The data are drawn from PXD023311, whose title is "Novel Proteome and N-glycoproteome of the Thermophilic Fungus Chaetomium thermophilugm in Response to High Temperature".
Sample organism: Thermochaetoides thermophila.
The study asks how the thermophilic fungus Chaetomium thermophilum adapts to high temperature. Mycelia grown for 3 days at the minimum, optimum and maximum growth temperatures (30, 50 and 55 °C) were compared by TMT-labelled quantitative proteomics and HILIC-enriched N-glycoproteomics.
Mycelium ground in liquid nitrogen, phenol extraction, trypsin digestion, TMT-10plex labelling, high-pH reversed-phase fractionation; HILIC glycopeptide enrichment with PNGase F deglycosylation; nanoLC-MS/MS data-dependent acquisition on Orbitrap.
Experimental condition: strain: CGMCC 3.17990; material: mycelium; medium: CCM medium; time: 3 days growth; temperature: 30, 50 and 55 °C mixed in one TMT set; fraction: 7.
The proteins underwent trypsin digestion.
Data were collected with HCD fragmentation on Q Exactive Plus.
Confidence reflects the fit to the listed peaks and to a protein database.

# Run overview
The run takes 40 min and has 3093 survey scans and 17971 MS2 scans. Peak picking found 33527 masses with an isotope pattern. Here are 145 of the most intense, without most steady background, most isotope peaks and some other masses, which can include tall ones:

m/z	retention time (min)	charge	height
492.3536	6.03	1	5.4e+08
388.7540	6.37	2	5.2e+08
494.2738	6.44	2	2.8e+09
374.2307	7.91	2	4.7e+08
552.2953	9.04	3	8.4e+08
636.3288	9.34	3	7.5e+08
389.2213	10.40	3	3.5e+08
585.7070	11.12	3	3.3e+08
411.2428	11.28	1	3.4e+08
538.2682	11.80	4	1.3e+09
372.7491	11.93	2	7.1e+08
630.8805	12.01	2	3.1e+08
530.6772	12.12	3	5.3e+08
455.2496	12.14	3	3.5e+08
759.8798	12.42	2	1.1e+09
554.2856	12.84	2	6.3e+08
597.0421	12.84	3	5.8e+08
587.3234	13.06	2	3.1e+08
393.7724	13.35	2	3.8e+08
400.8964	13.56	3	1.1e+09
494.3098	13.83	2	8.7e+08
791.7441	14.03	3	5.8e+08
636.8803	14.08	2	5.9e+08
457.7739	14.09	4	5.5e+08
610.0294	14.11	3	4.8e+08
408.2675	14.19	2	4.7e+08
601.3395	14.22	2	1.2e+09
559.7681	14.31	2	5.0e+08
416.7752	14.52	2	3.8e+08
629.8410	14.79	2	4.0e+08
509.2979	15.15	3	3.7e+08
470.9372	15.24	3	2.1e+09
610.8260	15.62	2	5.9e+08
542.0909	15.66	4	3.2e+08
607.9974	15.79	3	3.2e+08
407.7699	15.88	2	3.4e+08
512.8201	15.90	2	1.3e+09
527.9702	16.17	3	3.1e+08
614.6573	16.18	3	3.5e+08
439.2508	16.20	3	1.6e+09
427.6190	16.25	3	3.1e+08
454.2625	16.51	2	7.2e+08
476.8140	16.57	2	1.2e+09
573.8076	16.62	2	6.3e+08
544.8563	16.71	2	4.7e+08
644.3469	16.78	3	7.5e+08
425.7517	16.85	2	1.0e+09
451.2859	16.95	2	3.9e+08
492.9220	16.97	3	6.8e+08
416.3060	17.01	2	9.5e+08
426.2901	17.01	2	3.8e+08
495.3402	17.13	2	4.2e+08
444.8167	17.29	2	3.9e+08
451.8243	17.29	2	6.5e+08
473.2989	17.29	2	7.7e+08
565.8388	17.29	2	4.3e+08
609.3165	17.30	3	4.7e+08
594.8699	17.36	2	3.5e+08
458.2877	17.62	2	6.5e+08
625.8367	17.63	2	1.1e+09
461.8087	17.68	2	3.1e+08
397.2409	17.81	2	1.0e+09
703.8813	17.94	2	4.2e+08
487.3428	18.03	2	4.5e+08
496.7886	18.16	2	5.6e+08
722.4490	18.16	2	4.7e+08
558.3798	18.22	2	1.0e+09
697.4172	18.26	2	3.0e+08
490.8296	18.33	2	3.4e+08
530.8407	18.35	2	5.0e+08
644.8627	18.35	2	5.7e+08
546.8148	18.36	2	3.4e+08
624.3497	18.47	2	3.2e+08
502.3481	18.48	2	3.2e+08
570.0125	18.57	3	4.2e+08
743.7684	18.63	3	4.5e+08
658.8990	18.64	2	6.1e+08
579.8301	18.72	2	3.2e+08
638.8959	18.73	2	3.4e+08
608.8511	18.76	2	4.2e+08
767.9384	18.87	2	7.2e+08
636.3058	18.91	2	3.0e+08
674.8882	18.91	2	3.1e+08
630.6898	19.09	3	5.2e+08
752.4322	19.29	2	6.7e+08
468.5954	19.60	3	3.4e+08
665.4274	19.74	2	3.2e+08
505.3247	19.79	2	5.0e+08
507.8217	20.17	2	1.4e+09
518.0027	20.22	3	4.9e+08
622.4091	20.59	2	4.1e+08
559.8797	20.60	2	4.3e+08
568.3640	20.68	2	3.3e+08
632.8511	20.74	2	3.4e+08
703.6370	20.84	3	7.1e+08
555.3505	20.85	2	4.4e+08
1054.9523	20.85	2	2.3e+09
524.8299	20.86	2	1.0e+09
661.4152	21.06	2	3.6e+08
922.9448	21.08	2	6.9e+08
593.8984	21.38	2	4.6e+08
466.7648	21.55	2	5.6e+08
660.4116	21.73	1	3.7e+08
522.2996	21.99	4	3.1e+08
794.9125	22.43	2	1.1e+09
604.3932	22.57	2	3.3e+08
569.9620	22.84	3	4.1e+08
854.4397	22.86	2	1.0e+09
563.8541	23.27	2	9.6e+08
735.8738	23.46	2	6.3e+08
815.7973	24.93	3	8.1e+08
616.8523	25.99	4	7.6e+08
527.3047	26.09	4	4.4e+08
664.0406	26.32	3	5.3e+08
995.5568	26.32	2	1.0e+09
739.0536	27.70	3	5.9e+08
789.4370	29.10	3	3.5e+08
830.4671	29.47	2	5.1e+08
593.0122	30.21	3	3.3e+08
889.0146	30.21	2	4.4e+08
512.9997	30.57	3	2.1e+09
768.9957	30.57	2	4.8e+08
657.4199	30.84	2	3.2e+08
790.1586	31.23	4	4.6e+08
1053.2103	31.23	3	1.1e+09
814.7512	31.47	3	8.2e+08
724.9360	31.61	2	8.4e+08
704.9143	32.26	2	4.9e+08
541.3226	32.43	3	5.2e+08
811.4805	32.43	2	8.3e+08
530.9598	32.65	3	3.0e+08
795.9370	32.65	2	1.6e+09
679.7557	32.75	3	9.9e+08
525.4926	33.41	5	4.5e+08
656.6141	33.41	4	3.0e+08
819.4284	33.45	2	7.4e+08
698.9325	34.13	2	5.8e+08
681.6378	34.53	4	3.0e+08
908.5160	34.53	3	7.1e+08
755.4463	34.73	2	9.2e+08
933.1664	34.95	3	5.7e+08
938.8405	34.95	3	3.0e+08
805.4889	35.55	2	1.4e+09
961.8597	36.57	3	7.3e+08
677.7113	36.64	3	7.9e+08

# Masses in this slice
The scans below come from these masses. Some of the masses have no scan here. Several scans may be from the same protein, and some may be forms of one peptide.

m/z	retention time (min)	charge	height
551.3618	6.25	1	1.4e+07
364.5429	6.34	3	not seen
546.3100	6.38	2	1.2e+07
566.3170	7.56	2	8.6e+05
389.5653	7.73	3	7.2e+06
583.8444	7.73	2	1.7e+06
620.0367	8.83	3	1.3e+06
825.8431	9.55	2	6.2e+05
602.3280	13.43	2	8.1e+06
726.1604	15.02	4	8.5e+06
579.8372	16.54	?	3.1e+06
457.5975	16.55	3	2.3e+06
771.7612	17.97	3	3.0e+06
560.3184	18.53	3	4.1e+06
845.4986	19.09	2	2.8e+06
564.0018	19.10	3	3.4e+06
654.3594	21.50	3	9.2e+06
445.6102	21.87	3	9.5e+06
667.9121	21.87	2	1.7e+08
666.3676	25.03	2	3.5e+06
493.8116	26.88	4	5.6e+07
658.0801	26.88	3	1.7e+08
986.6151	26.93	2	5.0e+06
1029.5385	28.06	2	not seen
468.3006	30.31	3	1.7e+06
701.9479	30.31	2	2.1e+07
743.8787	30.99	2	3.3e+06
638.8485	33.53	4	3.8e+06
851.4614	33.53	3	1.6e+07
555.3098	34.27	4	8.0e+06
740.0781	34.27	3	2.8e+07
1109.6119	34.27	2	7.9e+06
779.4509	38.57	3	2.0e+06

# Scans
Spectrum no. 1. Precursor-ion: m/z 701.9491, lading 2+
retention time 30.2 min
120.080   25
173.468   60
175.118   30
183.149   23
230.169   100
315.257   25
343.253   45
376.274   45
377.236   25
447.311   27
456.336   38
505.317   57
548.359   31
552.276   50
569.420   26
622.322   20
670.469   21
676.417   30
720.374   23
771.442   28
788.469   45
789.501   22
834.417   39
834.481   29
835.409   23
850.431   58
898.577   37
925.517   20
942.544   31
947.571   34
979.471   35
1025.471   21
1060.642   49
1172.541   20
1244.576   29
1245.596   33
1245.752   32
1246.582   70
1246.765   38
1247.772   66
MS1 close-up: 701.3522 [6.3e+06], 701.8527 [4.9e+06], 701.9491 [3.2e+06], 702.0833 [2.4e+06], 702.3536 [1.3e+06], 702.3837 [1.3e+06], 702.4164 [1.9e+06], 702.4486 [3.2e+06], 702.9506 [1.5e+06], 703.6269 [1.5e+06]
Peak assignments:
230.169  cleaved tag
315.257  a1
343.253  b1
376.274  y1
456.336  b2
505.317  y2
569.420  b3
670.469  b4
834.481  y5
898.577  b6
1060.642  y7
Rank 1: [+229.1629]-ILLTLDEK[+229.1629]
Confidence: 0.99
Protein: 40S ribosomal protein s9-like protein (CTHT_0011770, G0S0Z4, Chaetomium thermophilum)
Apparently also in the isolation window: [+229.1629]-FMNLDEFTR (2+), giving y1 175.118, y4 552.276, b3 622.322, b5 850.431, b6 979.471, y8 1025.471

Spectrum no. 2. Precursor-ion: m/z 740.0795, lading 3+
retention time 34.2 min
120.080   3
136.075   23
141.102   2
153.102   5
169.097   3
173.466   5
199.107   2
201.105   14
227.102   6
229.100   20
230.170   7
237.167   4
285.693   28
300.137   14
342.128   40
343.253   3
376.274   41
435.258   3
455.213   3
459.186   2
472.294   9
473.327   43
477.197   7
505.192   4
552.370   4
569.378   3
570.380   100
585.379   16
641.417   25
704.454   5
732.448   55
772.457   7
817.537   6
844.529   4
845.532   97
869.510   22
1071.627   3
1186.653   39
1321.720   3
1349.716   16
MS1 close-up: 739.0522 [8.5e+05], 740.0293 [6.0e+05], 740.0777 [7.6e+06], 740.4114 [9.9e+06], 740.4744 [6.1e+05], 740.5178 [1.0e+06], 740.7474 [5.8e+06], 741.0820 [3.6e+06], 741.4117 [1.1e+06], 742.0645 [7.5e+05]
Peak assignments:
120.080  F immonium
136.075  Y immonium
141.102  int AP-CO
169.097  int AP
199.107  int PE-CO
201.105  int PM-CO
227.102  int PE
229.100  int PM
230.170  cleaved tag
237.167  y2++
285.693  y3++
300.137  int PMA
342.128  int PED
343.253  b1
376.274  y1
435.258  y6++
455.213  int LPED
472.294  b2
473.327  y2
505.192  int PEDY
552.370  y3-H2O
570.380  y3
585.379  b3
641.417  y4
704.454  a4
732.448  b4
772.457  y5
817.537  a5
845.532  b5
869.510  y6
1071.627  b7
1186.653  b8
1321.720  a9
1349.716  b9
Rank 1: [+229.1629]-LELFLPEDYPMAPPK[+229.1629]
Confidence: 0.99
Protein: E2 ubiquitin-conjugating enzyme (CTHT_0013270, G0S1E1, Chaetomium thermophilum)

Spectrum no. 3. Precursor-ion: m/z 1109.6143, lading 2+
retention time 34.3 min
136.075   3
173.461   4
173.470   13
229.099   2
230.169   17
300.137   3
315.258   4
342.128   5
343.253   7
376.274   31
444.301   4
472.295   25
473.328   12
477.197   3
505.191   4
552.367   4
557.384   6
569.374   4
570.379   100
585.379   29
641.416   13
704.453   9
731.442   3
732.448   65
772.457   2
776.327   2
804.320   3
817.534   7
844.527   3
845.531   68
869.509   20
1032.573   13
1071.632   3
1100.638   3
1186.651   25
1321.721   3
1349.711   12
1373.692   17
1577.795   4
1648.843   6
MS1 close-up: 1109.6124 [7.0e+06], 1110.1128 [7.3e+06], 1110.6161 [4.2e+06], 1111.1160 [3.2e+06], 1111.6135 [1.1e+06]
The same neutral mass as scan 2, at another charge and at about the same time. Shared peaks include that scan's b8, b9, y1, y2, y3, y4, y5 and y6.
Peak assignments:
136.075  Y immonium
229.099  int PM
230.169  cleaved tag
300.137  int PMA
315.258  a1
342.128  int PED
343.253  b1
376.274  y1
444.301  a2
472.295  b2
473.328  y2
505.191  int PEDY
552.367  y3-H2O
557.384  a3
570.379  y3
585.379  b3
641.416  y4
704.453  a4
732.448  b4
772.457  y5
817.534  a5
845.531  b5
869.509  y6
1032.573  y7
1071.632  b7
1186.651  b8
1321.721  a9
1349.711  b9
1373.692  y10
1577.795  b11
1648.843  b12
Rank 1: [+229.1629]-LELFLPEDYPMAPPK[+229.1629]
Confidence: 0.99
Protein: E2 ubiquitin-conjugating enzyme (CTHT_0013270, G0S1E1, Chaetomium thermophilum)

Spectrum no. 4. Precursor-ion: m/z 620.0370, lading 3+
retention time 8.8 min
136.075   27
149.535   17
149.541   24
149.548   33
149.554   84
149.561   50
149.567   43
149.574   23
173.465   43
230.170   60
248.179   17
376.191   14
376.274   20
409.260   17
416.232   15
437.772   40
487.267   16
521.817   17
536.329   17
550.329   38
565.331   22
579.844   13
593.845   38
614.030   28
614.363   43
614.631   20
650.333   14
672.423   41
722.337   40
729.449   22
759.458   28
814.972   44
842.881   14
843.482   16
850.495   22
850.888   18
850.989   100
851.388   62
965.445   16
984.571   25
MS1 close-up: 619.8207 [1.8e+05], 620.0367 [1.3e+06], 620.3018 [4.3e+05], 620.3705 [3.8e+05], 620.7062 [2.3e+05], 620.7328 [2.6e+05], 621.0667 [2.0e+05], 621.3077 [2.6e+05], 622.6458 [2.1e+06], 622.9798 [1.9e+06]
Peak assignments:
230.170  cleaved tag
376.274  y1
437.772  b3++
550.329  b5++
593.845  b6++
614.030  prec-H2O+++
614.363  prec-NH3+++
672.423  y4
759.458  y5
984.571  y7
Rank 1: [+229.1629]-TK[+229.1629]E[+57.0215]PQSPAQK[+229.1629]
Confidence: 0.40
Other contenders: anything else (0.60)
Protein: Phosphoacetylglucosamine mutase (CTHT_0052760, G0SDR9, Chaetomium thermophilum), if the peptide is right

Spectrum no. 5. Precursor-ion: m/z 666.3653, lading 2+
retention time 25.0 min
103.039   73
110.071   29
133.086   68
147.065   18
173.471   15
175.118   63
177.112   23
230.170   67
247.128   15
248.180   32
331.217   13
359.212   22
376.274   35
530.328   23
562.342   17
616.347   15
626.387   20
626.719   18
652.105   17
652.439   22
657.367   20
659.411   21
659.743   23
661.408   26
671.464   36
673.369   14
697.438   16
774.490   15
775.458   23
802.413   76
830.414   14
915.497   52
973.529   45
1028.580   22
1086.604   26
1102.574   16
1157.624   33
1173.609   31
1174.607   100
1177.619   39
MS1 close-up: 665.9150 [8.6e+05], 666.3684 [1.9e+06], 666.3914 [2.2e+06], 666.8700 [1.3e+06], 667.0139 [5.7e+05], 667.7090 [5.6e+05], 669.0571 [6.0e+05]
Peak assignments:
175.118  y1
230.170  cleaved tag
331.217  a1
359.212  b1
530.328  y4
616.347  b4
657.367  prec-H2O++
673.369  b5
802.413  b6
915.497  b7
973.529  y9
1028.580  b8
1157.624  b9
Rank 1: [+229.1629]-ESGLGELLER
Confidence: 0.90
Protein: Uncharacterized protein (CTHT_0067290, G0SGR5, Chaetomium thermophilum)

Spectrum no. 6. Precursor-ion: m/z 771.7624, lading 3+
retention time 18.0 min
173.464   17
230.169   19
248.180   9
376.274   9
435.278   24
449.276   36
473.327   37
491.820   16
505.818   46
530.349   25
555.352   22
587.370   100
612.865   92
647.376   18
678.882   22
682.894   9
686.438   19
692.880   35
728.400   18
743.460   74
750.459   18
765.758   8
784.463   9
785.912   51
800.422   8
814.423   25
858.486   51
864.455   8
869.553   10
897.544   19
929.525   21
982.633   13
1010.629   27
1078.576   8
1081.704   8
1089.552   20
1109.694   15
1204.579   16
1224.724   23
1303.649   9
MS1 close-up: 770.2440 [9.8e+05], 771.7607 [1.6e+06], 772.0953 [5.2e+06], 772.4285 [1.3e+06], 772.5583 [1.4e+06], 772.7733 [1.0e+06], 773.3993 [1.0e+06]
Peak assignments:
230.169  cleaved tag
376.274  y1
449.276  b6++
473.327  y2
505.818  b7++
530.349  y3
555.352  b8++
587.370  y4
612.865  b9++
686.438  y5
692.880  b10++
728.400  b11++
743.460  y6
765.758  prec-H2O+++
784.463  b5
785.912  b12++
814.423  b13++
858.486  y7
869.553  a6
897.544  b6
929.525  y8
982.633  a7
1010.629  b7
1081.704  a8
1089.552  y9
1109.694  b8
1204.579  y10
1224.724  b9
1303.649  y11
Rank 1: [+229.1629]-RVQGNLIVDC[+57.0215]AN[+0.9840]GVGGPK[+229.1629]
Confidence: 0.99
Protein: Phosphoacetylglucosamine mutase (CTHT_0052760, G0SDR9, Chaetomium thermophilum)

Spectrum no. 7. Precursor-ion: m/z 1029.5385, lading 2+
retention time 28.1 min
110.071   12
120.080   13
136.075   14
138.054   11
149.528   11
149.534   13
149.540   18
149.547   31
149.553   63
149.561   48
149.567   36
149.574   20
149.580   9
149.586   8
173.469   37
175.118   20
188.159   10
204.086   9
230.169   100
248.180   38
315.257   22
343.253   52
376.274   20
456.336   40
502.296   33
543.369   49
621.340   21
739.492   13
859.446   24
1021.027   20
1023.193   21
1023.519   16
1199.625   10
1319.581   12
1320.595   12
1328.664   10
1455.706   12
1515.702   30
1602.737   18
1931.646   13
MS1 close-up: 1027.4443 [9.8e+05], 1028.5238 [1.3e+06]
Peak assignments:
175.118  y1
230.169  cleaved tag
315.257  a1
343.253  b1
456.336  b2
502.296  y4
543.369  b3
739.492  b5
859.446  y7
1021.027  prec-NH3++
1199.625  b9
1319.581  y11
1320.595  y11 isotope
1328.664  b10
1515.702  y13
1602.737  y14
Rank 1: [+229.1629]-LLSPVGC[+57.0215]QDEIDEVVR
Confidence: 0.99
Protein: Phosphoacetylglucosamine mutase (CTHT_0052760, G0SDR9, Chaetomium thermophilum)

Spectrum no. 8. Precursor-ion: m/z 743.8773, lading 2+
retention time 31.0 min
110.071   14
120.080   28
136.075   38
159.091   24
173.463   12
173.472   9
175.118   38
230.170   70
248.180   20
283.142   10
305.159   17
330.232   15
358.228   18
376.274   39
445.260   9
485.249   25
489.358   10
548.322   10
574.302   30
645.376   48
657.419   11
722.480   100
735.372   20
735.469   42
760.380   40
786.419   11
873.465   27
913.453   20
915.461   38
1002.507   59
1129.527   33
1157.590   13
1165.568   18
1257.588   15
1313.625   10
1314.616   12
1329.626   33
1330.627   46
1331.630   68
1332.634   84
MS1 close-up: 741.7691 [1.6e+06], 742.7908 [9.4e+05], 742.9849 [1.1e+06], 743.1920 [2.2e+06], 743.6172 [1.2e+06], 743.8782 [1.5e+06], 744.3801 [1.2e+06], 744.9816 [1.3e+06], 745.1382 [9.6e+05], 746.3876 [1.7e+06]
Peak assignments:
120.080  F immonium
136.075  Y immonium
159.091  W immonium
175.118  y1
230.170  cleaved tag
305.159  y2-NH3
330.232  a1
358.228  b1
445.260  b2
485.249  y3
574.302  b3
735.372  prec-NH3++
760.380  b4
873.465  b5
913.453  y6
1002.507  b6
1129.527  y8
1165.568  b7
Rank 1: [+229.1629]-QSEWLEYFR
Confidence: 0.99
Protein: RNA helicase (CTHT_0023700, G0S512, Chaetomium thermophilum)

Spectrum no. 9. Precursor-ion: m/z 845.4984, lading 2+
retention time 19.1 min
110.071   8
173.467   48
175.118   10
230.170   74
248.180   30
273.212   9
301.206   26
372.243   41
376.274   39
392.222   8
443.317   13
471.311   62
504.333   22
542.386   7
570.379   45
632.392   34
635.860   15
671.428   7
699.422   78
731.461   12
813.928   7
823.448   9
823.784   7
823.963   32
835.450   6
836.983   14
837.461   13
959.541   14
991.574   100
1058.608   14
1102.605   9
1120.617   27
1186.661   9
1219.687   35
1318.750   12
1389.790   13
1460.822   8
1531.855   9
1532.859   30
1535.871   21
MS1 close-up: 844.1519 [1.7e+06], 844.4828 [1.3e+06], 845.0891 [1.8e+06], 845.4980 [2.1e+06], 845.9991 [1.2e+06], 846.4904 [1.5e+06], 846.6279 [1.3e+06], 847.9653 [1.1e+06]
Peak assignments:
230.170  cleaved tag
273.212  a1
301.206  b1
372.243  b2
376.274  y1
443.317  a3
471.311  b3
504.333  y2
542.386  a4
570.379  b4
632.392  y3
671.428  a5
699.422  b5
731.461  y4
836.983  prec-NH3++
959.541  b7
991.574  y6
1058.608  b8
1102.605  y7-H2O
1120.617  y7
1186.661  b9
1219.687  y8
1318.750  y9
1389.790  y10
Rank 1: [+229.1629]-AAVVEPYVQQK[+229.1629]
Confidence: 0.99
Protein: Acetyl-CoA synthetase-like protein (CTHT_0010770, G0S0P6, Chaetomium thermophilum)

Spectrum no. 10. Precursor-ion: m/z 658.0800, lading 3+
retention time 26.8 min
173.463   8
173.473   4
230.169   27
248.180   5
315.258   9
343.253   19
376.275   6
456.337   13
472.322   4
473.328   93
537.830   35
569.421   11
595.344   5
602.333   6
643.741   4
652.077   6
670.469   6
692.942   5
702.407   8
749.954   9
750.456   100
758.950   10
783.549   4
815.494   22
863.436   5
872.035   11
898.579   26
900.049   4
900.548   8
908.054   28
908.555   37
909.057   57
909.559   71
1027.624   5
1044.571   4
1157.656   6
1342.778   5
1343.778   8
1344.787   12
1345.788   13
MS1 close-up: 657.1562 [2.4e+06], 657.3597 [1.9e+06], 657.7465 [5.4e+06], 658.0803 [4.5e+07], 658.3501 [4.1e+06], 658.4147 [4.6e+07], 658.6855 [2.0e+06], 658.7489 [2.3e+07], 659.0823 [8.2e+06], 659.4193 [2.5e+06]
Relative to scan 1, the neutral mass is about 569.33 Da heavier. Shared peaks include scan 1's b1, b2, b3, b4, b6 and y1.
Peak assignments:
230.169  cleaved tag
315.258  a1
343.253  b1
376.275  y1
456.337  b2
473.328  y2
537.830  y5++
569.421  b3
595.344  y6++
602.333  int DEK[+229.1629]
652.077  prec-H2O+++
670.469  b4
692.942  b8++
702.407  y8++
750.456  b9++
758.950  y9++
783.549  b5
815.494  y10++
898.579  b6
1027.624  b7
Rank 1: [+229.1629]-ILLTLDEK[+229.1629]DPK[+229.1629]
Confidence: 0.99
Protein: 40S ribosomal protein s9-like protein (CTHT_0011770, G0S0Z4, Chaetomium thermophilum)

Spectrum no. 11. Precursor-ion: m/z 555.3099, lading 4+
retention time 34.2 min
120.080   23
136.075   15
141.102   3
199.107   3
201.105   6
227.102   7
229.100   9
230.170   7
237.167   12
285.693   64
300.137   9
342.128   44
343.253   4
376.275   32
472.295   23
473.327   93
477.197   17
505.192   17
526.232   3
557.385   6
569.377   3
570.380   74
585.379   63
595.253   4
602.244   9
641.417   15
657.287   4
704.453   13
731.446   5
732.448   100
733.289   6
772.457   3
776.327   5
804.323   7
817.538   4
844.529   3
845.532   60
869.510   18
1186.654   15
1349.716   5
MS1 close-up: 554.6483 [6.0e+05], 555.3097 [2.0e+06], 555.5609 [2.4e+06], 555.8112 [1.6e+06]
The same neutral mass as scan 3, at another charge and at about the same time. Shared peaks include that scan's b8, b9, y1, y2, y3, y4, y5 and y6.
Peak assignments:
120.080  F immonium
136.075  Y immonium
199.107  int PE-CO
201.105  int PM-CO
227.102  int PE
229.100  int PM
230.170  cleaved tag
237.167  y2++
285.693  y3++
300.137  int PMA
342.128  int PED
343.253  b1
376.275  y1
472.295  b2
473.327  y2
505.192  int PEDY
557.385  a3
570.380  y3
585.379  b3
602.244  int PEDYP
641.417  y4
704.453  a4
732.448  b4
733.289  int PEDYPM
772.457  y5
817.538  a5
845.532  b5
869.510  y6
1186.654  b8
1349.716  b9
Rank 1: [+229.1629]-LELFLPEDYPMAPPK[+229.1629]
Confidence: 0.99
Protein: E2 ubiquitin-conjugating enzyme (CTHT_0013270, G0S1E1, Chaetomium thermophilum)

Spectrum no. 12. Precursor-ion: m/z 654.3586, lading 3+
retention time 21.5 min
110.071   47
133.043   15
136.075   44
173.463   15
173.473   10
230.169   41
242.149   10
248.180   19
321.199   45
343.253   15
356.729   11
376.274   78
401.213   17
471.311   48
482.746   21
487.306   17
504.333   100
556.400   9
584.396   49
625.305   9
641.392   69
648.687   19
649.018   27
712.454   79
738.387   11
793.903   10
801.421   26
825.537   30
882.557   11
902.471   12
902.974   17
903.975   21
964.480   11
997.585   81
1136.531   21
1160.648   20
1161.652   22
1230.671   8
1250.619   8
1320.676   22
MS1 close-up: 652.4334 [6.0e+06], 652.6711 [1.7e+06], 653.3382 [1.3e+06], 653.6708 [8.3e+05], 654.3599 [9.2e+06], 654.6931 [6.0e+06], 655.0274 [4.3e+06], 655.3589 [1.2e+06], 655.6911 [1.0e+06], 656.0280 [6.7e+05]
Peak assignments:
110.071  H immonium
133.043  C(cam) immonium
136.075  Y immonium
230.169  cleaved tag
242.149  int QI
321.199  y3++
343.253  b1
376.274  y1
401.213  y4++
471.311  b2
482.746  y5++
487.306  y2-NH3
504.333  y2
556.400  a3
584.396  b3
625.305  y8++
641.392  y3
648.687  prec-NH3+++
649.018  prec-NH3+++ isotope
712.454  b4
801.421  y4
825.537  b5
882.557  b6
964.480  y5
997.585  b7
1136.531  y7
1160.648  b8
1161.652  b8 isotope
1320.676  b9
Rank 1: [+229.1629]-LQIQIGDYC[+57.0215]HQK[+229.1629]
Confidence: 0.99
Protein: peptidylprolyl isomerase (CTHT_0030680, G0S447, Chaetomium thermophilum)

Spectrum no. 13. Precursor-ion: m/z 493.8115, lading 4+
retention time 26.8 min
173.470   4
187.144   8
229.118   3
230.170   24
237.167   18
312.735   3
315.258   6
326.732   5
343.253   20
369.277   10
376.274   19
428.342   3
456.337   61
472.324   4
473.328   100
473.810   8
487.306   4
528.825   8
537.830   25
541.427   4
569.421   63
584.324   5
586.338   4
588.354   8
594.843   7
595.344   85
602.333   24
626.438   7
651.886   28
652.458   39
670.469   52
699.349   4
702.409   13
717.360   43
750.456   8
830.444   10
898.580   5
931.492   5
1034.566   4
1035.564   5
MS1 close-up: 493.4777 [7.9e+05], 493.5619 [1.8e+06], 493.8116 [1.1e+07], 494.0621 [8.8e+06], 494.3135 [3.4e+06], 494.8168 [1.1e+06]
The same neutral mass as scan 10, in a different charge state and at about the same time. Recurring here: scan 10's b4, b6, b9++, y1, y2, y5++, y6++ and y8++.
Peak assignments:
229.118  int LD
230.170  cleaved tag
237.167  y2++
315.258  a1
343.253  b1
376.274  y1
428.342  a2
456.337  b2
473.328  y2
487.306  int EK[+229.1629]
528.825  y5-H2O++
537.830  y5++
541.427  a3
569.421  b3
584.324  int DEK[+229.1629]-H2O
586.338  y6-H2O++
588.354  y3
595.344  y6++
602.333  int DEK[+229.1629]
651.886  y7++
652.458  b4-H2O
670.469  b4
702.409  y8++
717.360  int DEK[+229.1629]D
750.456  b9++
898.580  b6
Rank 1: [+229.1629]-ILLTLDEK[+229.1629]DPK[+229.1629]
Confidence: 0.99
Protein: 40S ribosomal protein s9-like protein (CTHT_0011770, G0S0Z4, Chaetomium thermophilum)

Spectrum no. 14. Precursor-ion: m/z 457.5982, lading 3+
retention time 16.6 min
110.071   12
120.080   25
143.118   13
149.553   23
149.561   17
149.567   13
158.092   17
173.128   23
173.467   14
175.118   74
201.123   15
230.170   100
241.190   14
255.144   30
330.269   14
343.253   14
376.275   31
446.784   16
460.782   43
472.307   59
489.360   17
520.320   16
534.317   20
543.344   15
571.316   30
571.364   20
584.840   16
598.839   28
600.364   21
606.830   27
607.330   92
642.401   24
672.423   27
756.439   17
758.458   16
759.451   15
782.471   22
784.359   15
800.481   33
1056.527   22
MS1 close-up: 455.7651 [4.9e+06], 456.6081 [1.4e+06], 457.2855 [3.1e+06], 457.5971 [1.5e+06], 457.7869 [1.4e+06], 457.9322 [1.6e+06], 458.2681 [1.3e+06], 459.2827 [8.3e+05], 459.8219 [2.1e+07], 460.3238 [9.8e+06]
Peak assignments:
120.080  F immonium
158.092  y1-NH3
175.118  y1
230.170  cleaved tag
460.782  b4++
534.317  b5++
598.839  b6++
784.359  y6
Rank 1: [+229.1629]-K[+229.1629]FGEFER
Confidence: 0.65
Other contenders: anything else (0.35)
Protein: Uncharacterized protein (CTHT_0067290, G0SGR5, Chaetomium thermophilum), if the peptide is right

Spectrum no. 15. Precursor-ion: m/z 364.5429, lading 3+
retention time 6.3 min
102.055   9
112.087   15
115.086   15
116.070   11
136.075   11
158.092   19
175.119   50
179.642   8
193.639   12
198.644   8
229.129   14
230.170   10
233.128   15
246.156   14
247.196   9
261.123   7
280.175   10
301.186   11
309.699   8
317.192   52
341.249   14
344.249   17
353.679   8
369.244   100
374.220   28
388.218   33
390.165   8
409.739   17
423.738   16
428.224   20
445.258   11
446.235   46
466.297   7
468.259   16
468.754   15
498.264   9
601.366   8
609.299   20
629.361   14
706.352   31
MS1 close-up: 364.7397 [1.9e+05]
Peak assignments:
102.055  E immonium
112.087  R-NH3 immonium
136.075  Y immonium
158.092  y1-NH3
175.119  y1
193.639  b1++
229.129  y2-NH3
230.170  cleaved tag
233.128  int PY-CO
246.156  y2
261.123  int PY
317.192  y3
353.679  y6++
388.218  b4++
390.165  int PYE
423.738  b5++
428.224  y4-H2O
446.235  y4
466.297  b2-NH3
609.299  y5
629.361  b3-NH3
706.352  y6
Rank 1: [+229.1629]-RPYEAAR
Confidence: 0.99
Protein: 40S ribosomal protein s9-like protein (CTHT_0011770, G0S0Z4, Chaetomium thermophilum)

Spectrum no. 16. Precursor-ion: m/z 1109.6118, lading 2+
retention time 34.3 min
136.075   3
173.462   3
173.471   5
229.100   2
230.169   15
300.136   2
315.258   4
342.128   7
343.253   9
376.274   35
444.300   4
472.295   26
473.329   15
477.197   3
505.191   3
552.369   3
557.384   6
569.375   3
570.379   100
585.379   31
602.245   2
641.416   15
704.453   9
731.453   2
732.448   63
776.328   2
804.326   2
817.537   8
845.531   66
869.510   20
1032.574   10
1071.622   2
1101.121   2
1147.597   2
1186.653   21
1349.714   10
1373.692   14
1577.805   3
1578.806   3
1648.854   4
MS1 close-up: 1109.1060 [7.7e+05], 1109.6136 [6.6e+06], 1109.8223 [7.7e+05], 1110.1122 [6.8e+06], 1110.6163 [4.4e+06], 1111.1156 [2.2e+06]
The same neutral mass as scan 11, at another charge and at about the same time. Recurring here: scan 11's b5, b8, b9, y1, y2, y3, y4 and y6.
Peak assignments:
136.075  Y immonium
229.100  int PM
230.169  cleaved tag
300.136  int PMA
315.258  a1
342.128  int PED
343.253  b1
376.274  y1
444.300  a2
472.295  b2
473.329  y2
505.191  int PEDY
552.369  y3-H2O
557.384  a3
570.379  y3
585.379  b3
602.245  int PEDYP
641.416  y4
704.453  a4
732.448  b4
817.537  a5
845.531  b5
869.510  y6
1032.574  y7
1071.622  b7
1147.597  y8
1186.653  b8
1349.714  b9
1373.692  y10
1577.805  b11
1578.806  b11 isotope
1648.854  b12
Rank 1: [+229.1629]-LELFLPEDYPMAPPK[+229.1629]
Confidence: 0.99
Protein: E2 ubiquitin-conjugating enzyme (CTHT_0013270, G0S1E1, Chaetomium thermophilum)

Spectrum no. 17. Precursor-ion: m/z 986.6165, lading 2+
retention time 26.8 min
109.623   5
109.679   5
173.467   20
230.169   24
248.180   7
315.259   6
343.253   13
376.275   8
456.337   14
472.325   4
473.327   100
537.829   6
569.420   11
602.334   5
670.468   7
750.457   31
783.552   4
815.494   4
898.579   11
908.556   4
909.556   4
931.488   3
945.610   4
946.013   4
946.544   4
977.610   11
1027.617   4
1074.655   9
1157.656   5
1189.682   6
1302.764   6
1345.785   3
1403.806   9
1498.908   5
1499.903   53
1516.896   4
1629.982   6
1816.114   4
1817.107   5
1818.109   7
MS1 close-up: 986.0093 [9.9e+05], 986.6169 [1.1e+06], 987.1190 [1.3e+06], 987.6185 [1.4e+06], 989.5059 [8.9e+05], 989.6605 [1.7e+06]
Same neutral mass as scan 10, at another charge and at about the same time. Shared peaks include that scan's b5, b6, b7, b9++, y1, y2, y5++ and y10++.
Peak assignments:
230.169  cleaved tag
315.259  a1
343.253  b1
376.275  y1
456.337  b2
473.327  y2
537.829  y5++
569.420  b3
602.334  int DEK[+229.1629]
670.468  b4
750.457  b9++
783.552  b5
815.494  y10++
898.579  b6
945.610  y4
977.610  prec-H2O++
1027.617  b7
1074.655  y5
1189.682  y6
1302.764  y7
1403.806  y8
1499.903  b9
1516.896  y9
1629.982  y10
Rank 1: [+229.1629]-ILLTLDEK[+229.1629]DPK[+229.1629]
Confidence: 0.99
Protein: 40S ribosomal protein s9-like protein (CTHT_0011770, G0S0Z4, Chaetomium thermophilum)

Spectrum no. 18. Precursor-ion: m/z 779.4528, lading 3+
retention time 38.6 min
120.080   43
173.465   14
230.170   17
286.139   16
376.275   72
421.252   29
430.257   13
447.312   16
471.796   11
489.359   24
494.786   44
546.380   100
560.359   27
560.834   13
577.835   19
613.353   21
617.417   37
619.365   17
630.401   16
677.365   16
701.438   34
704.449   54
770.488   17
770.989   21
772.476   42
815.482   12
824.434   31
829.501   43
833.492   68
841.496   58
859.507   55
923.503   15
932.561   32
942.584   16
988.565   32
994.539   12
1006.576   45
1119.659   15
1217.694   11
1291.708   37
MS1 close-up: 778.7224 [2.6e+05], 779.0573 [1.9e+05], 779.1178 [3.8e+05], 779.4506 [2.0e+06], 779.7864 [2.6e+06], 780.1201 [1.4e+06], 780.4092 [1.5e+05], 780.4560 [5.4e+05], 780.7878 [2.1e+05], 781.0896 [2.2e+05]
Peak assignments:
120.080  F immonium
230.170  cleaved tag
286.139  int IGD
376.275  y1
489.359  y2
546.380  y3
617.417  y4
630.401  b4
701.438  b5
704.449  y5
772.476  b6
815.482  y6-H2O
833.492  y6
841.496  b7-H2O
859.507  b7
932.561  y7
988.565  b8-H2O
1006.576  b8
1119.659  b9
1217.694  y10
1291.708  b11
Rank 1: [+229.1629]-ISSLAASFIGDLVESAGLK[+229.1629]
Confidence: 0.99
Protein: Phosphoacetylglucosamine mutase (CTHT_0052760, G0SDR9, Chaetomium thermophilum)

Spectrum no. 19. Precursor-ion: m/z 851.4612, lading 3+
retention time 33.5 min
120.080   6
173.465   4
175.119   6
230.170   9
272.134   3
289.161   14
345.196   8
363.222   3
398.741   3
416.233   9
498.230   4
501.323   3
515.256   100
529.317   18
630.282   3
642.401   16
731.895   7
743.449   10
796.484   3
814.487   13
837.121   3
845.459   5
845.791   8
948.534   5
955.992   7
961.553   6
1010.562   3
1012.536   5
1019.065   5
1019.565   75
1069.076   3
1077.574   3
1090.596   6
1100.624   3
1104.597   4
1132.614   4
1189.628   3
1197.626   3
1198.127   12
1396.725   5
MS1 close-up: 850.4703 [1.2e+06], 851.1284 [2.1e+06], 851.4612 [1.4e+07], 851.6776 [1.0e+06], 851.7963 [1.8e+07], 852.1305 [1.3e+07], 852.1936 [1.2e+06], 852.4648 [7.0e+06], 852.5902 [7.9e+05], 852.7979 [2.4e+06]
Peak assignments:
120.080  F immonium
175.119  y1
230.170  cleaved tag
272.134  y2-NH3
289.161  y2
345.196  b1
416.233  b2
498.230  y4-NH3
501.323  a3
515.256  y4
529.317  b3
630.282  y5
642.401  b4
731.895  y11++
743.449  b5
814.487  b6
845.459  prec-H2O+++
845.791  prec-NH3+++
955.992  y15++
961.553  b7
1010.562  b15-H2O++
1012.536  y16++
1019.565  b15++
1069.076  y17++
1090.596  b8
1100.624  y7
1104.597  y18++
1132.614  b17++
1189.628  b18++
Rank 1: [+229.1629]-DALITAFESGAFLK[+229.1629]DPENR
Confidence: 0.99
Protein: ER membrane protein complex subunit 3 (CTHT_0009180, G0S090, Chaetomium thermophilum)

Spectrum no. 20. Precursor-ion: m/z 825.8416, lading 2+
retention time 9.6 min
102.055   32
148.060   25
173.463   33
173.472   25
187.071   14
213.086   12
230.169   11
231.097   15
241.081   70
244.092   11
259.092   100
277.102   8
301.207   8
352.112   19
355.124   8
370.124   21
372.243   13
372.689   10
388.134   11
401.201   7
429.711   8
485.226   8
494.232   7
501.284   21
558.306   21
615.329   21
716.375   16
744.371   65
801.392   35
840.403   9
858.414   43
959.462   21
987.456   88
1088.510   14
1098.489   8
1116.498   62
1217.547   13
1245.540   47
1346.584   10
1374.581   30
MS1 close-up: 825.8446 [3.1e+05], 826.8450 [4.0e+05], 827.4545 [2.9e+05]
Peak assignments:
102.055  E immonium
148.060  y1
187.071  int EG
230.169  cleaved tag
244.092  int EGG
259.092  y2-H2O
277.102  y2
301.207  b1
372.243  b2
388.134  y3-H2O
501.284  b3
558.306  b4
615.329  b5
716.375  a6
744.371  b6
801.392  b7
840.403  b8-H2O
858.414  b8
959.462  a9
987.456  b9
1088.510  a10
1098.489  b10-H2O
1116.498  b10
1217.547  a11
1245.540  b11
1346.584  a12
1374.581  b12
Rank 1: [+229.1629]-AAEGGEGGEEEEEE
Confidence: 0.99
Protein: 40S ribosomal protein s9-like protein (CTHT_0011770, G0S0Z4, Chaetomium thermophilum)

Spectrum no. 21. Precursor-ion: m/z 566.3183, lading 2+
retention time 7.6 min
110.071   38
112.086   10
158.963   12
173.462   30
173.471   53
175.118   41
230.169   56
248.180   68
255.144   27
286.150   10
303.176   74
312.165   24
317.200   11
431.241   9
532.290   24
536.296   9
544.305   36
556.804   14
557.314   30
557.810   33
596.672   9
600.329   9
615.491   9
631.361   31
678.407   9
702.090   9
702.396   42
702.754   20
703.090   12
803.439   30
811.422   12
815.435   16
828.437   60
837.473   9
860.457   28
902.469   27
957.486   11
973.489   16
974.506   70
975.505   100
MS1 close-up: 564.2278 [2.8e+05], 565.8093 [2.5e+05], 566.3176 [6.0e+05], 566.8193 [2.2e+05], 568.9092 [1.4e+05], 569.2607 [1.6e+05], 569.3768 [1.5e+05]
Peak assignments:
112.086  R-NH3 immonium
175.118  y1
230.169  cleaved tag
255.144  y2-NH3
312.165  y3-NH3
317.200  b1
431.241  b2
532.290  b3
557.314  prec-H2O++
557.810  prec-NH3++
631.361  b4
702.396  b5
803.439  b6
815.435  y8
860.457  b7
Rank 1: [+229.1629]-SNTVATGPR
Confidence: 0.99
Protein: RNA helicase (CTHT_0023700, G0S512, Chaetomium thermophilum)

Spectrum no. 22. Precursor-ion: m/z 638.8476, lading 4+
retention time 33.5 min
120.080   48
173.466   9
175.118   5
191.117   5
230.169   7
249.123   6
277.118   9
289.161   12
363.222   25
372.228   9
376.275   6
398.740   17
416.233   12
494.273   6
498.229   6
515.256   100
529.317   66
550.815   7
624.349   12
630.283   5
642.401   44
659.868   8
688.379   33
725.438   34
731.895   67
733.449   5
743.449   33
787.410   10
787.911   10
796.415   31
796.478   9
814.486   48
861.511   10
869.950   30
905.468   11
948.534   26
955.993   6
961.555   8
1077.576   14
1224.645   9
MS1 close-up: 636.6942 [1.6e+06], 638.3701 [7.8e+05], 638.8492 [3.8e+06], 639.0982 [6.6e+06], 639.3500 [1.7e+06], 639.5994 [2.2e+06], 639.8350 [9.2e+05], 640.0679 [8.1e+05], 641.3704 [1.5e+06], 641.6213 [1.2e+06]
Same neutral mass as scan 19, in a different charge state and at about the same time. The peaks in common include that scan's b6, b7, y1, y2, y4, y5, y11++ and y15++.
Peak assignments:
120.080  F immonium
175.118  y1
230.169  cleaved tag
249.123  int FE-CO
277.118  int FE
289.161  y2
416.233  b2
494.273  y6++
498.229  y4-NH3
515.256  y4
529.317  b3
550.815  y7++
624.349  y8++
630.283  y5
642.401  b4
659.868  y9++
688.379  y10++
725.438  b5-H2O
731.895  y11++
743.449  b5
787.410  y12-H2O++
787.911  y12-H2O++ isotope
796.415  y12++
796.478  b6-H2O
814.486  b6
869.950  y13++
905.468  y14++
955.993  y15++
961.555  b7
Rank 1: [+229.1629]-DALITAFESGAFLK[+229.1629]DPENR
Confidence: 0.99
Protein: ER membrane protein complex subunit 3 (CTHT_0009180, G0S090, Chaetomium thermophilum)

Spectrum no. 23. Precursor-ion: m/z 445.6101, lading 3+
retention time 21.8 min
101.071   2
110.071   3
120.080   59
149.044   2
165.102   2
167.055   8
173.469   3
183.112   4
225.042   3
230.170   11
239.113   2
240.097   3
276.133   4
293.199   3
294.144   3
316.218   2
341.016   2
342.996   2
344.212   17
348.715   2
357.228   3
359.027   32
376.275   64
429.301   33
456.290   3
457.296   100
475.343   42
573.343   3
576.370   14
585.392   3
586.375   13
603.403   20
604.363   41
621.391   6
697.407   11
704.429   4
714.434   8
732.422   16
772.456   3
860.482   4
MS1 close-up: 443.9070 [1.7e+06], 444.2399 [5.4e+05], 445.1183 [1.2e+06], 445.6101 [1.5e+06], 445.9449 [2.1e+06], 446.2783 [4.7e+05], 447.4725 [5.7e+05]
Peak assignments:
101.071  Q immonium
120.080  F immonium
230.170  cleaved tag
276.133  int FQ
316.218  a2
344.212  b2
376.275  y1
429.301  a3
457.296  b3
475.343  y2
576.370  a4
585.392  y3-H2O
586.375  y3-NH3
603.403  y3
604.363  b4
704.429  a5
714.434  y4-NH3
732.422  b5
860.482  b6
Rank 1: [+229.1629]-GGLFQQVK[+229.1629]
Confidence: 0.99
Protein: peptidylprolyl isomerase (CTHT_0030680, G0S447, Chaetomium thermophilum)

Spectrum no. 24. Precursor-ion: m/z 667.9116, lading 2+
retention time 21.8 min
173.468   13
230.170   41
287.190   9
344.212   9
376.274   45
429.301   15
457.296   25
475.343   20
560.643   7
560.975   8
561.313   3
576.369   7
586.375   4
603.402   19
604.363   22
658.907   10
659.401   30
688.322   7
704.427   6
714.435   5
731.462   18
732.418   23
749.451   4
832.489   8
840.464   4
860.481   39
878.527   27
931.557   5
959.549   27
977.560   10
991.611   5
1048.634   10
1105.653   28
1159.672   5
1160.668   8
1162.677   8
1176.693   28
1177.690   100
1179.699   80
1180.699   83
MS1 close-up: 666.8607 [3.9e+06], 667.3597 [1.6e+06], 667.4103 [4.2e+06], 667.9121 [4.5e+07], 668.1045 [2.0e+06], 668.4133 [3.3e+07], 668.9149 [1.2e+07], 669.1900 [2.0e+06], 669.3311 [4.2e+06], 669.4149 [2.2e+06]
Same neutral mass as scan 23, at another charge and at about the same time. Recurring here: that scan's b2, b3, b4, b5, b6, y1, y2 and y3.
Peak assignments:
230.170  cleaved tag
287.190  b1
344.212  b2
376.274  y1
429.301  a3
457.296  b3
475.343  y2
576.369  a4
586.375  y3-NH3
603.402  y3
604.363  b4
658.907  prec-H2O++
659.401  prec-NH3++
704.427  a5
714.435  y4-NH3
731.462  y4
732.418  b5
832.489  a6
860.481  b6
878.527  y5
931.557  a7
959.549  b7
991.611  y6
1048.634  y7
Rank 1: [+229.1629]-GGLFQQVK[+229.1629]
Confidence: 0.99
Protein: peptidylprolyl isomerase (CTHT_0030680, G0S447, Chaetomium thermophilum)

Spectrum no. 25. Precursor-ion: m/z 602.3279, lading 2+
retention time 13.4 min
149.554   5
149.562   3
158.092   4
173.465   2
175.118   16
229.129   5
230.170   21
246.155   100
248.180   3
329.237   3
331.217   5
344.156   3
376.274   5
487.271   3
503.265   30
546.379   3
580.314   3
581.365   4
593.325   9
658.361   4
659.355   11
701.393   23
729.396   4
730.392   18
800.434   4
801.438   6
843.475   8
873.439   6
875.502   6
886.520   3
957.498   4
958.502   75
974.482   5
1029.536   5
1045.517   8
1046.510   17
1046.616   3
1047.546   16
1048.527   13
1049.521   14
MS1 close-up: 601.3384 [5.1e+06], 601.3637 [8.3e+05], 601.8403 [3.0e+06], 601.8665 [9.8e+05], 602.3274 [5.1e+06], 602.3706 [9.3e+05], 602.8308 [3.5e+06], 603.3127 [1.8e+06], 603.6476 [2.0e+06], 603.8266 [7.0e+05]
Peak assignments:
158.092  y1-NH3
175.118  y1
229.129  y2-NH3
230.170  cleaved tag
246.155  y2
331.217  b1
344.156  y3-NH3
503.265  b3
593.325  prec-H2O++
659.355  b5
701.393  y7
730.392  b6
843.475  b7
873.439  y9
958.502  b8
1029.536  b9
Rank 1: [+229.1629]-TGDVGALDAR
Confidence: 0.99
Protein: Acetyl-CoA synthetase-like protein (CTHT_0010770, G0S0P6, Chaetomium thermophilum)
Apparently also in the isolation window: [+229.1629]-VAEEAVK[+229.1629] (2+), giving y1 376.274, y3 546.379, b4 658.361, b5 729.396, y6 875.502

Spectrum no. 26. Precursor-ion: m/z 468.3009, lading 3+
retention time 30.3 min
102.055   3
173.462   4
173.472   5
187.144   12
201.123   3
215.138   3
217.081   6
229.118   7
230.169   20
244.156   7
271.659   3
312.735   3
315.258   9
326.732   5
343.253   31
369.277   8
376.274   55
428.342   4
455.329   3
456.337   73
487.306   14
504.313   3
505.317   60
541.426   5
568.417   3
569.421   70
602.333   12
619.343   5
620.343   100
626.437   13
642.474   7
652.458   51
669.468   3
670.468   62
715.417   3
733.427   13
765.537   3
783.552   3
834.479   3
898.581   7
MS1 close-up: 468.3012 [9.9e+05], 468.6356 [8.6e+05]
Same neutral mass as scan 1, at another charge and at about the same time. The peaks in common include scan 1's b1, b2, b3, b4, b6, y1, y2 and y5.
Peak assignments:
102.055  E immonium
187.144  int LT-CO
201.123  int LD-CO
215.138  int LT
229.118  int LD
230.169  cleaved tag
244.156  y2-H2O++
315.258  a1
343.253  b1
376.274  y1
428.342  a2
456.337  b2
487.306  y2-H2O
505.317  y2
541.426  a3
569.421  b3
602.333  y3-H2O
620.343  y3
642.474  a4
652.458  b4-H2O
670.468  b4
715.417  y4-H2O
733.427  y4
765.537  b5-H2O
783.552  b5
834.479  y5
898.581  b6
Rank 1: [+229.1629]-ILLTLDEK[+229.1629]
Confidence: 0.99
Protein: 40S ribosomal protein s9-like protein (CTHT_0011770, G0S0Z4, Chaetomium thermophilum)

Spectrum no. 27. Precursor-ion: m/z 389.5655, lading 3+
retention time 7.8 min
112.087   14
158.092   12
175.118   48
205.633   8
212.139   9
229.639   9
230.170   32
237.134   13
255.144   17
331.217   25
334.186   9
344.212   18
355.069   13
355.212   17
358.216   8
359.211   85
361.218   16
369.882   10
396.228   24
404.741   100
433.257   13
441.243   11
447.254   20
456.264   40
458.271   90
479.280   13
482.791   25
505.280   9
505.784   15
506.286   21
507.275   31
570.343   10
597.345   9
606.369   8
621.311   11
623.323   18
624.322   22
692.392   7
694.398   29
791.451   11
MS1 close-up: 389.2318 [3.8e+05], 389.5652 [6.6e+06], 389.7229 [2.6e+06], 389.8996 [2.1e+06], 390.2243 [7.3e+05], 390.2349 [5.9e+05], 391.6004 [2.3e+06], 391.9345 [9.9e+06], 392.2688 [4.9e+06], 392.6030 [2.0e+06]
Peak assignments:
112.087  R-NH3 immonium
158.092  y1-NH3
175.118  y1
229.639  y4++
230.170  cleaved tag
331.217  a1
355.212  b4++
359.211  b1
361.218  y3
396.228  y7-NH3++
404.741  y7++
441.243  y4-NH3
447.254  b6++
456.264  b2
458.271  y4
597.345  y5-NH3
692.392  b4-NH3
694.398  y6-NH3
791.451  y7-NH3
Rank 1: [+229.1629]-EPPRPSVR
Confidence: 0.99
Protein: RNA helicase (CTHT_0023700, G0S512, Chaetomium thermophilum)

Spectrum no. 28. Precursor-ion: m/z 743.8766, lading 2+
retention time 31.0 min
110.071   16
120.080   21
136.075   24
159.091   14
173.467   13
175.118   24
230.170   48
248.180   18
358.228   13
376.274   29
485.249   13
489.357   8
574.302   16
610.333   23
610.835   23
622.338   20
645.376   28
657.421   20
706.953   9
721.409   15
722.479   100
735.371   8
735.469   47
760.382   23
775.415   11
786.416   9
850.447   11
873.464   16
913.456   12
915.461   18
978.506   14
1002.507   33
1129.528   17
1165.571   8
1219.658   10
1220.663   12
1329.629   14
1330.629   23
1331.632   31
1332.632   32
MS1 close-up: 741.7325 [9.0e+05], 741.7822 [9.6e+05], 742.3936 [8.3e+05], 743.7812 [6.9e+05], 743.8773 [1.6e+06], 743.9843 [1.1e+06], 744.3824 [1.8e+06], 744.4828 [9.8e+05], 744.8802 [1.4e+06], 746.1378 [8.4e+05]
Same precursor as scan 8 and at about the same time. Recurring here: scan 8's b4, b5, b6, b7, y1, y3, y6 and y8.
Peak assignments:
120.080  F immonium
136.075  Y immonium
159.091  W immonium
175.118  y1
230.170  cleaved tag
358.228  b1
485.249  y3
574.302  b3
735.371  prec-NH3++
760.382  b4
873.464  b5
913.456  y6
1002.507  b6
1129.528  y8
1165.571  b7
Rank 1: [+229.1629]-QSEWLEYFR
Confidence: 0.99
Protein: RNA helicase (CTHT_0023700, G0S512, Chaetomium thermophilum)

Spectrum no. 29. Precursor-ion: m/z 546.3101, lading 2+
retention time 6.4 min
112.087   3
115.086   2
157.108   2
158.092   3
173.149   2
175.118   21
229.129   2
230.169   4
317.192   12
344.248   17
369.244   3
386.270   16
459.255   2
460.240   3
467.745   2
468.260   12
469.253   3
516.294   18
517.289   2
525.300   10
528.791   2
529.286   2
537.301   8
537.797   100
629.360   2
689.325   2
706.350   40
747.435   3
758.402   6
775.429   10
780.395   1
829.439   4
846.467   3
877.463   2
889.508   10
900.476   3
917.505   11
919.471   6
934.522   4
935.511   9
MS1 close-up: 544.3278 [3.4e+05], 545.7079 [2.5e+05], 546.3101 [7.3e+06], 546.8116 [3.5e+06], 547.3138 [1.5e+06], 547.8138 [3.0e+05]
Same neutral mass as scan 15, at another charge and at about the same time. Recurring here: scan 15's y1, y3 and y6.
Peak assignments:
112.087  R-NH3 immonium
157.108  y1-H2O
158.092  y1-NH3
175.118  y1
229.129  y2-NH3
230.169  cleaved tag
317.192  y3
386.270  b1
459.255  b6++
537.301  prec-H2O++
537.797  prec-NH3++
629.360  b3-NH3
689.325  y6-NH3
706.350  y6
747.435  a4
758.402  b4-NH3
775.429  b4
829.439  b5-NH3
846.467  b5
889.508  a6
900.476  b6-NH3
917.505  b6
Rank 1: [+229.1629]-RPYEAAR
Confidence: 0.95
Protein: 40S ribosomal protein s9-like protein (CTHT_0011770, G0S0Z4, Chaetomium thermophilum)

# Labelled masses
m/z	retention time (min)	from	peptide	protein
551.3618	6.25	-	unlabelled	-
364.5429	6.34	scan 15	[+229.1629]-RPYEAAR	40S ribosomal protein s9-like protein (G0S0Z4)
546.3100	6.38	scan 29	[+229.1629]-RPYEAAR	40S ribosomal protein s9-like protein (G0S0Z4)
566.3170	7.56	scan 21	[+229.1629]-SNTVATGPR	RNA helicase (G0S512)
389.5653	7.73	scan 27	[+229.1629]-EPPRPSVR	RNA helicase (G0S512)
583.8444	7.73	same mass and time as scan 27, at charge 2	[+229.1629]-EPPRPSVR	RNA helicase (G0S512)
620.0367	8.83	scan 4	[+229.1629]-TK[+229.1629]E[+57.0215]PQSPAQK[+229.1629] (only a guess)	Phosphoacetylglucosamine mutase (G0SDR9), if the peptide is right
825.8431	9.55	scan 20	[+229.1629]-AAEGGEGGEEEEEE	40S ribosomal protein s9-like protein (G0S0Z4)
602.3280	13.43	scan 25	[+229.1629]-TGDVGALDAR	Acetyl-CoA synthetase-like protein (G0S0P6)
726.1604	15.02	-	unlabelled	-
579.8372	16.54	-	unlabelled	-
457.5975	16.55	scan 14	[+229.1629]-K[+229.1629]FGEFER (uncertain)	Uncharacterized protein (G0SGR5), if the peptide is right
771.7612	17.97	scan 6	[+229.1629]-RVQGNLIVDC[+57.0215]AN[+0.9840]GVGGPK[+229.1629]	Phosphoacetylglucosamine mutase (G0SDR9)
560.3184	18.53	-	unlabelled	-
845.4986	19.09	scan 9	[+229.1629]-AAVVEPYVQQK[+229.1629]	Acetyl-CoA synthetase-like protein (G0S0P6)
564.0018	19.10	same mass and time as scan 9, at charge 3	[+229.1629]-AAVVEPYVQQK[+229.1629]	Acetyl-CoA synthetase-like protein (G0S0P6)
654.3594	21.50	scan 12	[+229.1629]-LQIQIGDYC[+57.0215]HQK[+229.1629]	peptidylprolyl isomerase (G0S447)
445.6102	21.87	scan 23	[+229.1629]-GGLFQQVK[+229.1629]	peptidylprolyl isomerase (G0S447)
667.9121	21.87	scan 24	[+229.1629]-GGLFQQVK[+229.1629]	peptidylprolyl isomerase (G0S447)
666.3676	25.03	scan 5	[+229.1629]-ESGLGELLER	Uncharacterized protein (G0SGR5)
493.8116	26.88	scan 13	[+229.1629]-ILLTLDEK[+229.1629]DPK[+229.1629]	40S ribosomal protein s9-like protein (G0S0Z4)
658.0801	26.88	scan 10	[+229.1629]-ILLTLDEK[+229.1629]DPK[+229.1629]	40S ribosomal protein s9-like protein (G0S0Z4)
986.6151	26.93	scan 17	[+229.1629]-ILLTLDEK[+229.1629]DPK[+229.1629]	40S ribosomal protein s9-like protein (G0S0Z4)
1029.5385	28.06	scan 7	[+229.1629]-LLSPVGC[+57.0215]QDEIDEVVR	Phosphoacetylglucosamine mutase (G0SDR9)
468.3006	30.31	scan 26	[+229.1629]-ILLTLDEK[+229.1629]	40S ribosomal protein s9-like protein (G0S0Z4)
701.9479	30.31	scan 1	[+229.1629]-ILLTLDEK[+229.1629]	40S ribosomal protein s9-like protein (G0S0Z4)
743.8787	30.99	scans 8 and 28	[+229.1629]-QSEWLEYFR	RNA helicase (G0S512)
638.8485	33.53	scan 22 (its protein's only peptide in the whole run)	[+229.1629]-DALITAFESGAFLK[+229.1629]DPENR	ER membrane protein complex subunit 3 (G0S090) (rests on one peptide)
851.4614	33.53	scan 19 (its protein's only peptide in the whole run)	[+229.1629]-DALITAFESGAFLK[+229.1629]DPENR	ER membrane protein complex subunit 3 (G0S090) (rests on one peptide)
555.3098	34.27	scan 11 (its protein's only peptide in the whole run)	[+229.1629]-LELFLPEDYPMAPPK[+229.1629]	E2 ubiquitin-conjugating enzyme (G0S1E1) (rests on one peptide)
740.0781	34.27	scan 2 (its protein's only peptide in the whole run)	[+229.1629]-LELFLPEDYPMAPPK[+229.1629]	E2 ubiquitin-conjugating enzyme (G0S1E1) (rests on one peptide)
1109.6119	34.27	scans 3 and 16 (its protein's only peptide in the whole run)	[+229.1629]-LELFLPEDYPMAPPK[+229.1629]	E2 ubiquitin-conjugating enzyme (G0S1E1) (rests on one peptide)
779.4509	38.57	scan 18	[+229.1629]-ISSLAASFIGDLVESAGLK[+229.1629]	Phosphoacetylglucosamine mutase (G0SDR9)

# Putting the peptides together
- Scans 1, 10, 13, 15, 17, 20, 26 and 29: 4 peptides of 40S ribosomal protein s9-like protein (CTHT_0011770, G0S0Z4, Chaetomium thermophilum). These scans cover residues 15-21, 56-66 and 177-190 of its 190 residues.
- Scans 6, 7 and 18: 3 peptides of Phosphoacetylglucosamine mutase (CTHT_0052760, G0SDR9, Chaetomium thermophilum). These scans cover residues 209-226, 312-330 and 483-498 of its 618 residues. Scan 4 may belong here too.
- Scans 8, 21, 27 and 28: 3 peptides of RNA helicase (CTHT_0023700, G0S512, Chaetomium thermophilum). These scans cover residues 48-56, 86-93 and 499-507 of its 616 residues.
- Scans 9 and 25: 2 peptides of Acetyl-CoA synthetase-like protein (CTHT_0010770, G0S0P6, Chaetomium thermophilum). These scans cover residues 342-352 and 493-502 of its 642 residues.
- Scans 12, 23 and 24: 2 peptides of peptidylprolyl isomerase (CTHT_0030680, G0S447, Chaetomium thermophilum). These scans cover residues 297-308 and 413-420 of its 1181 residues.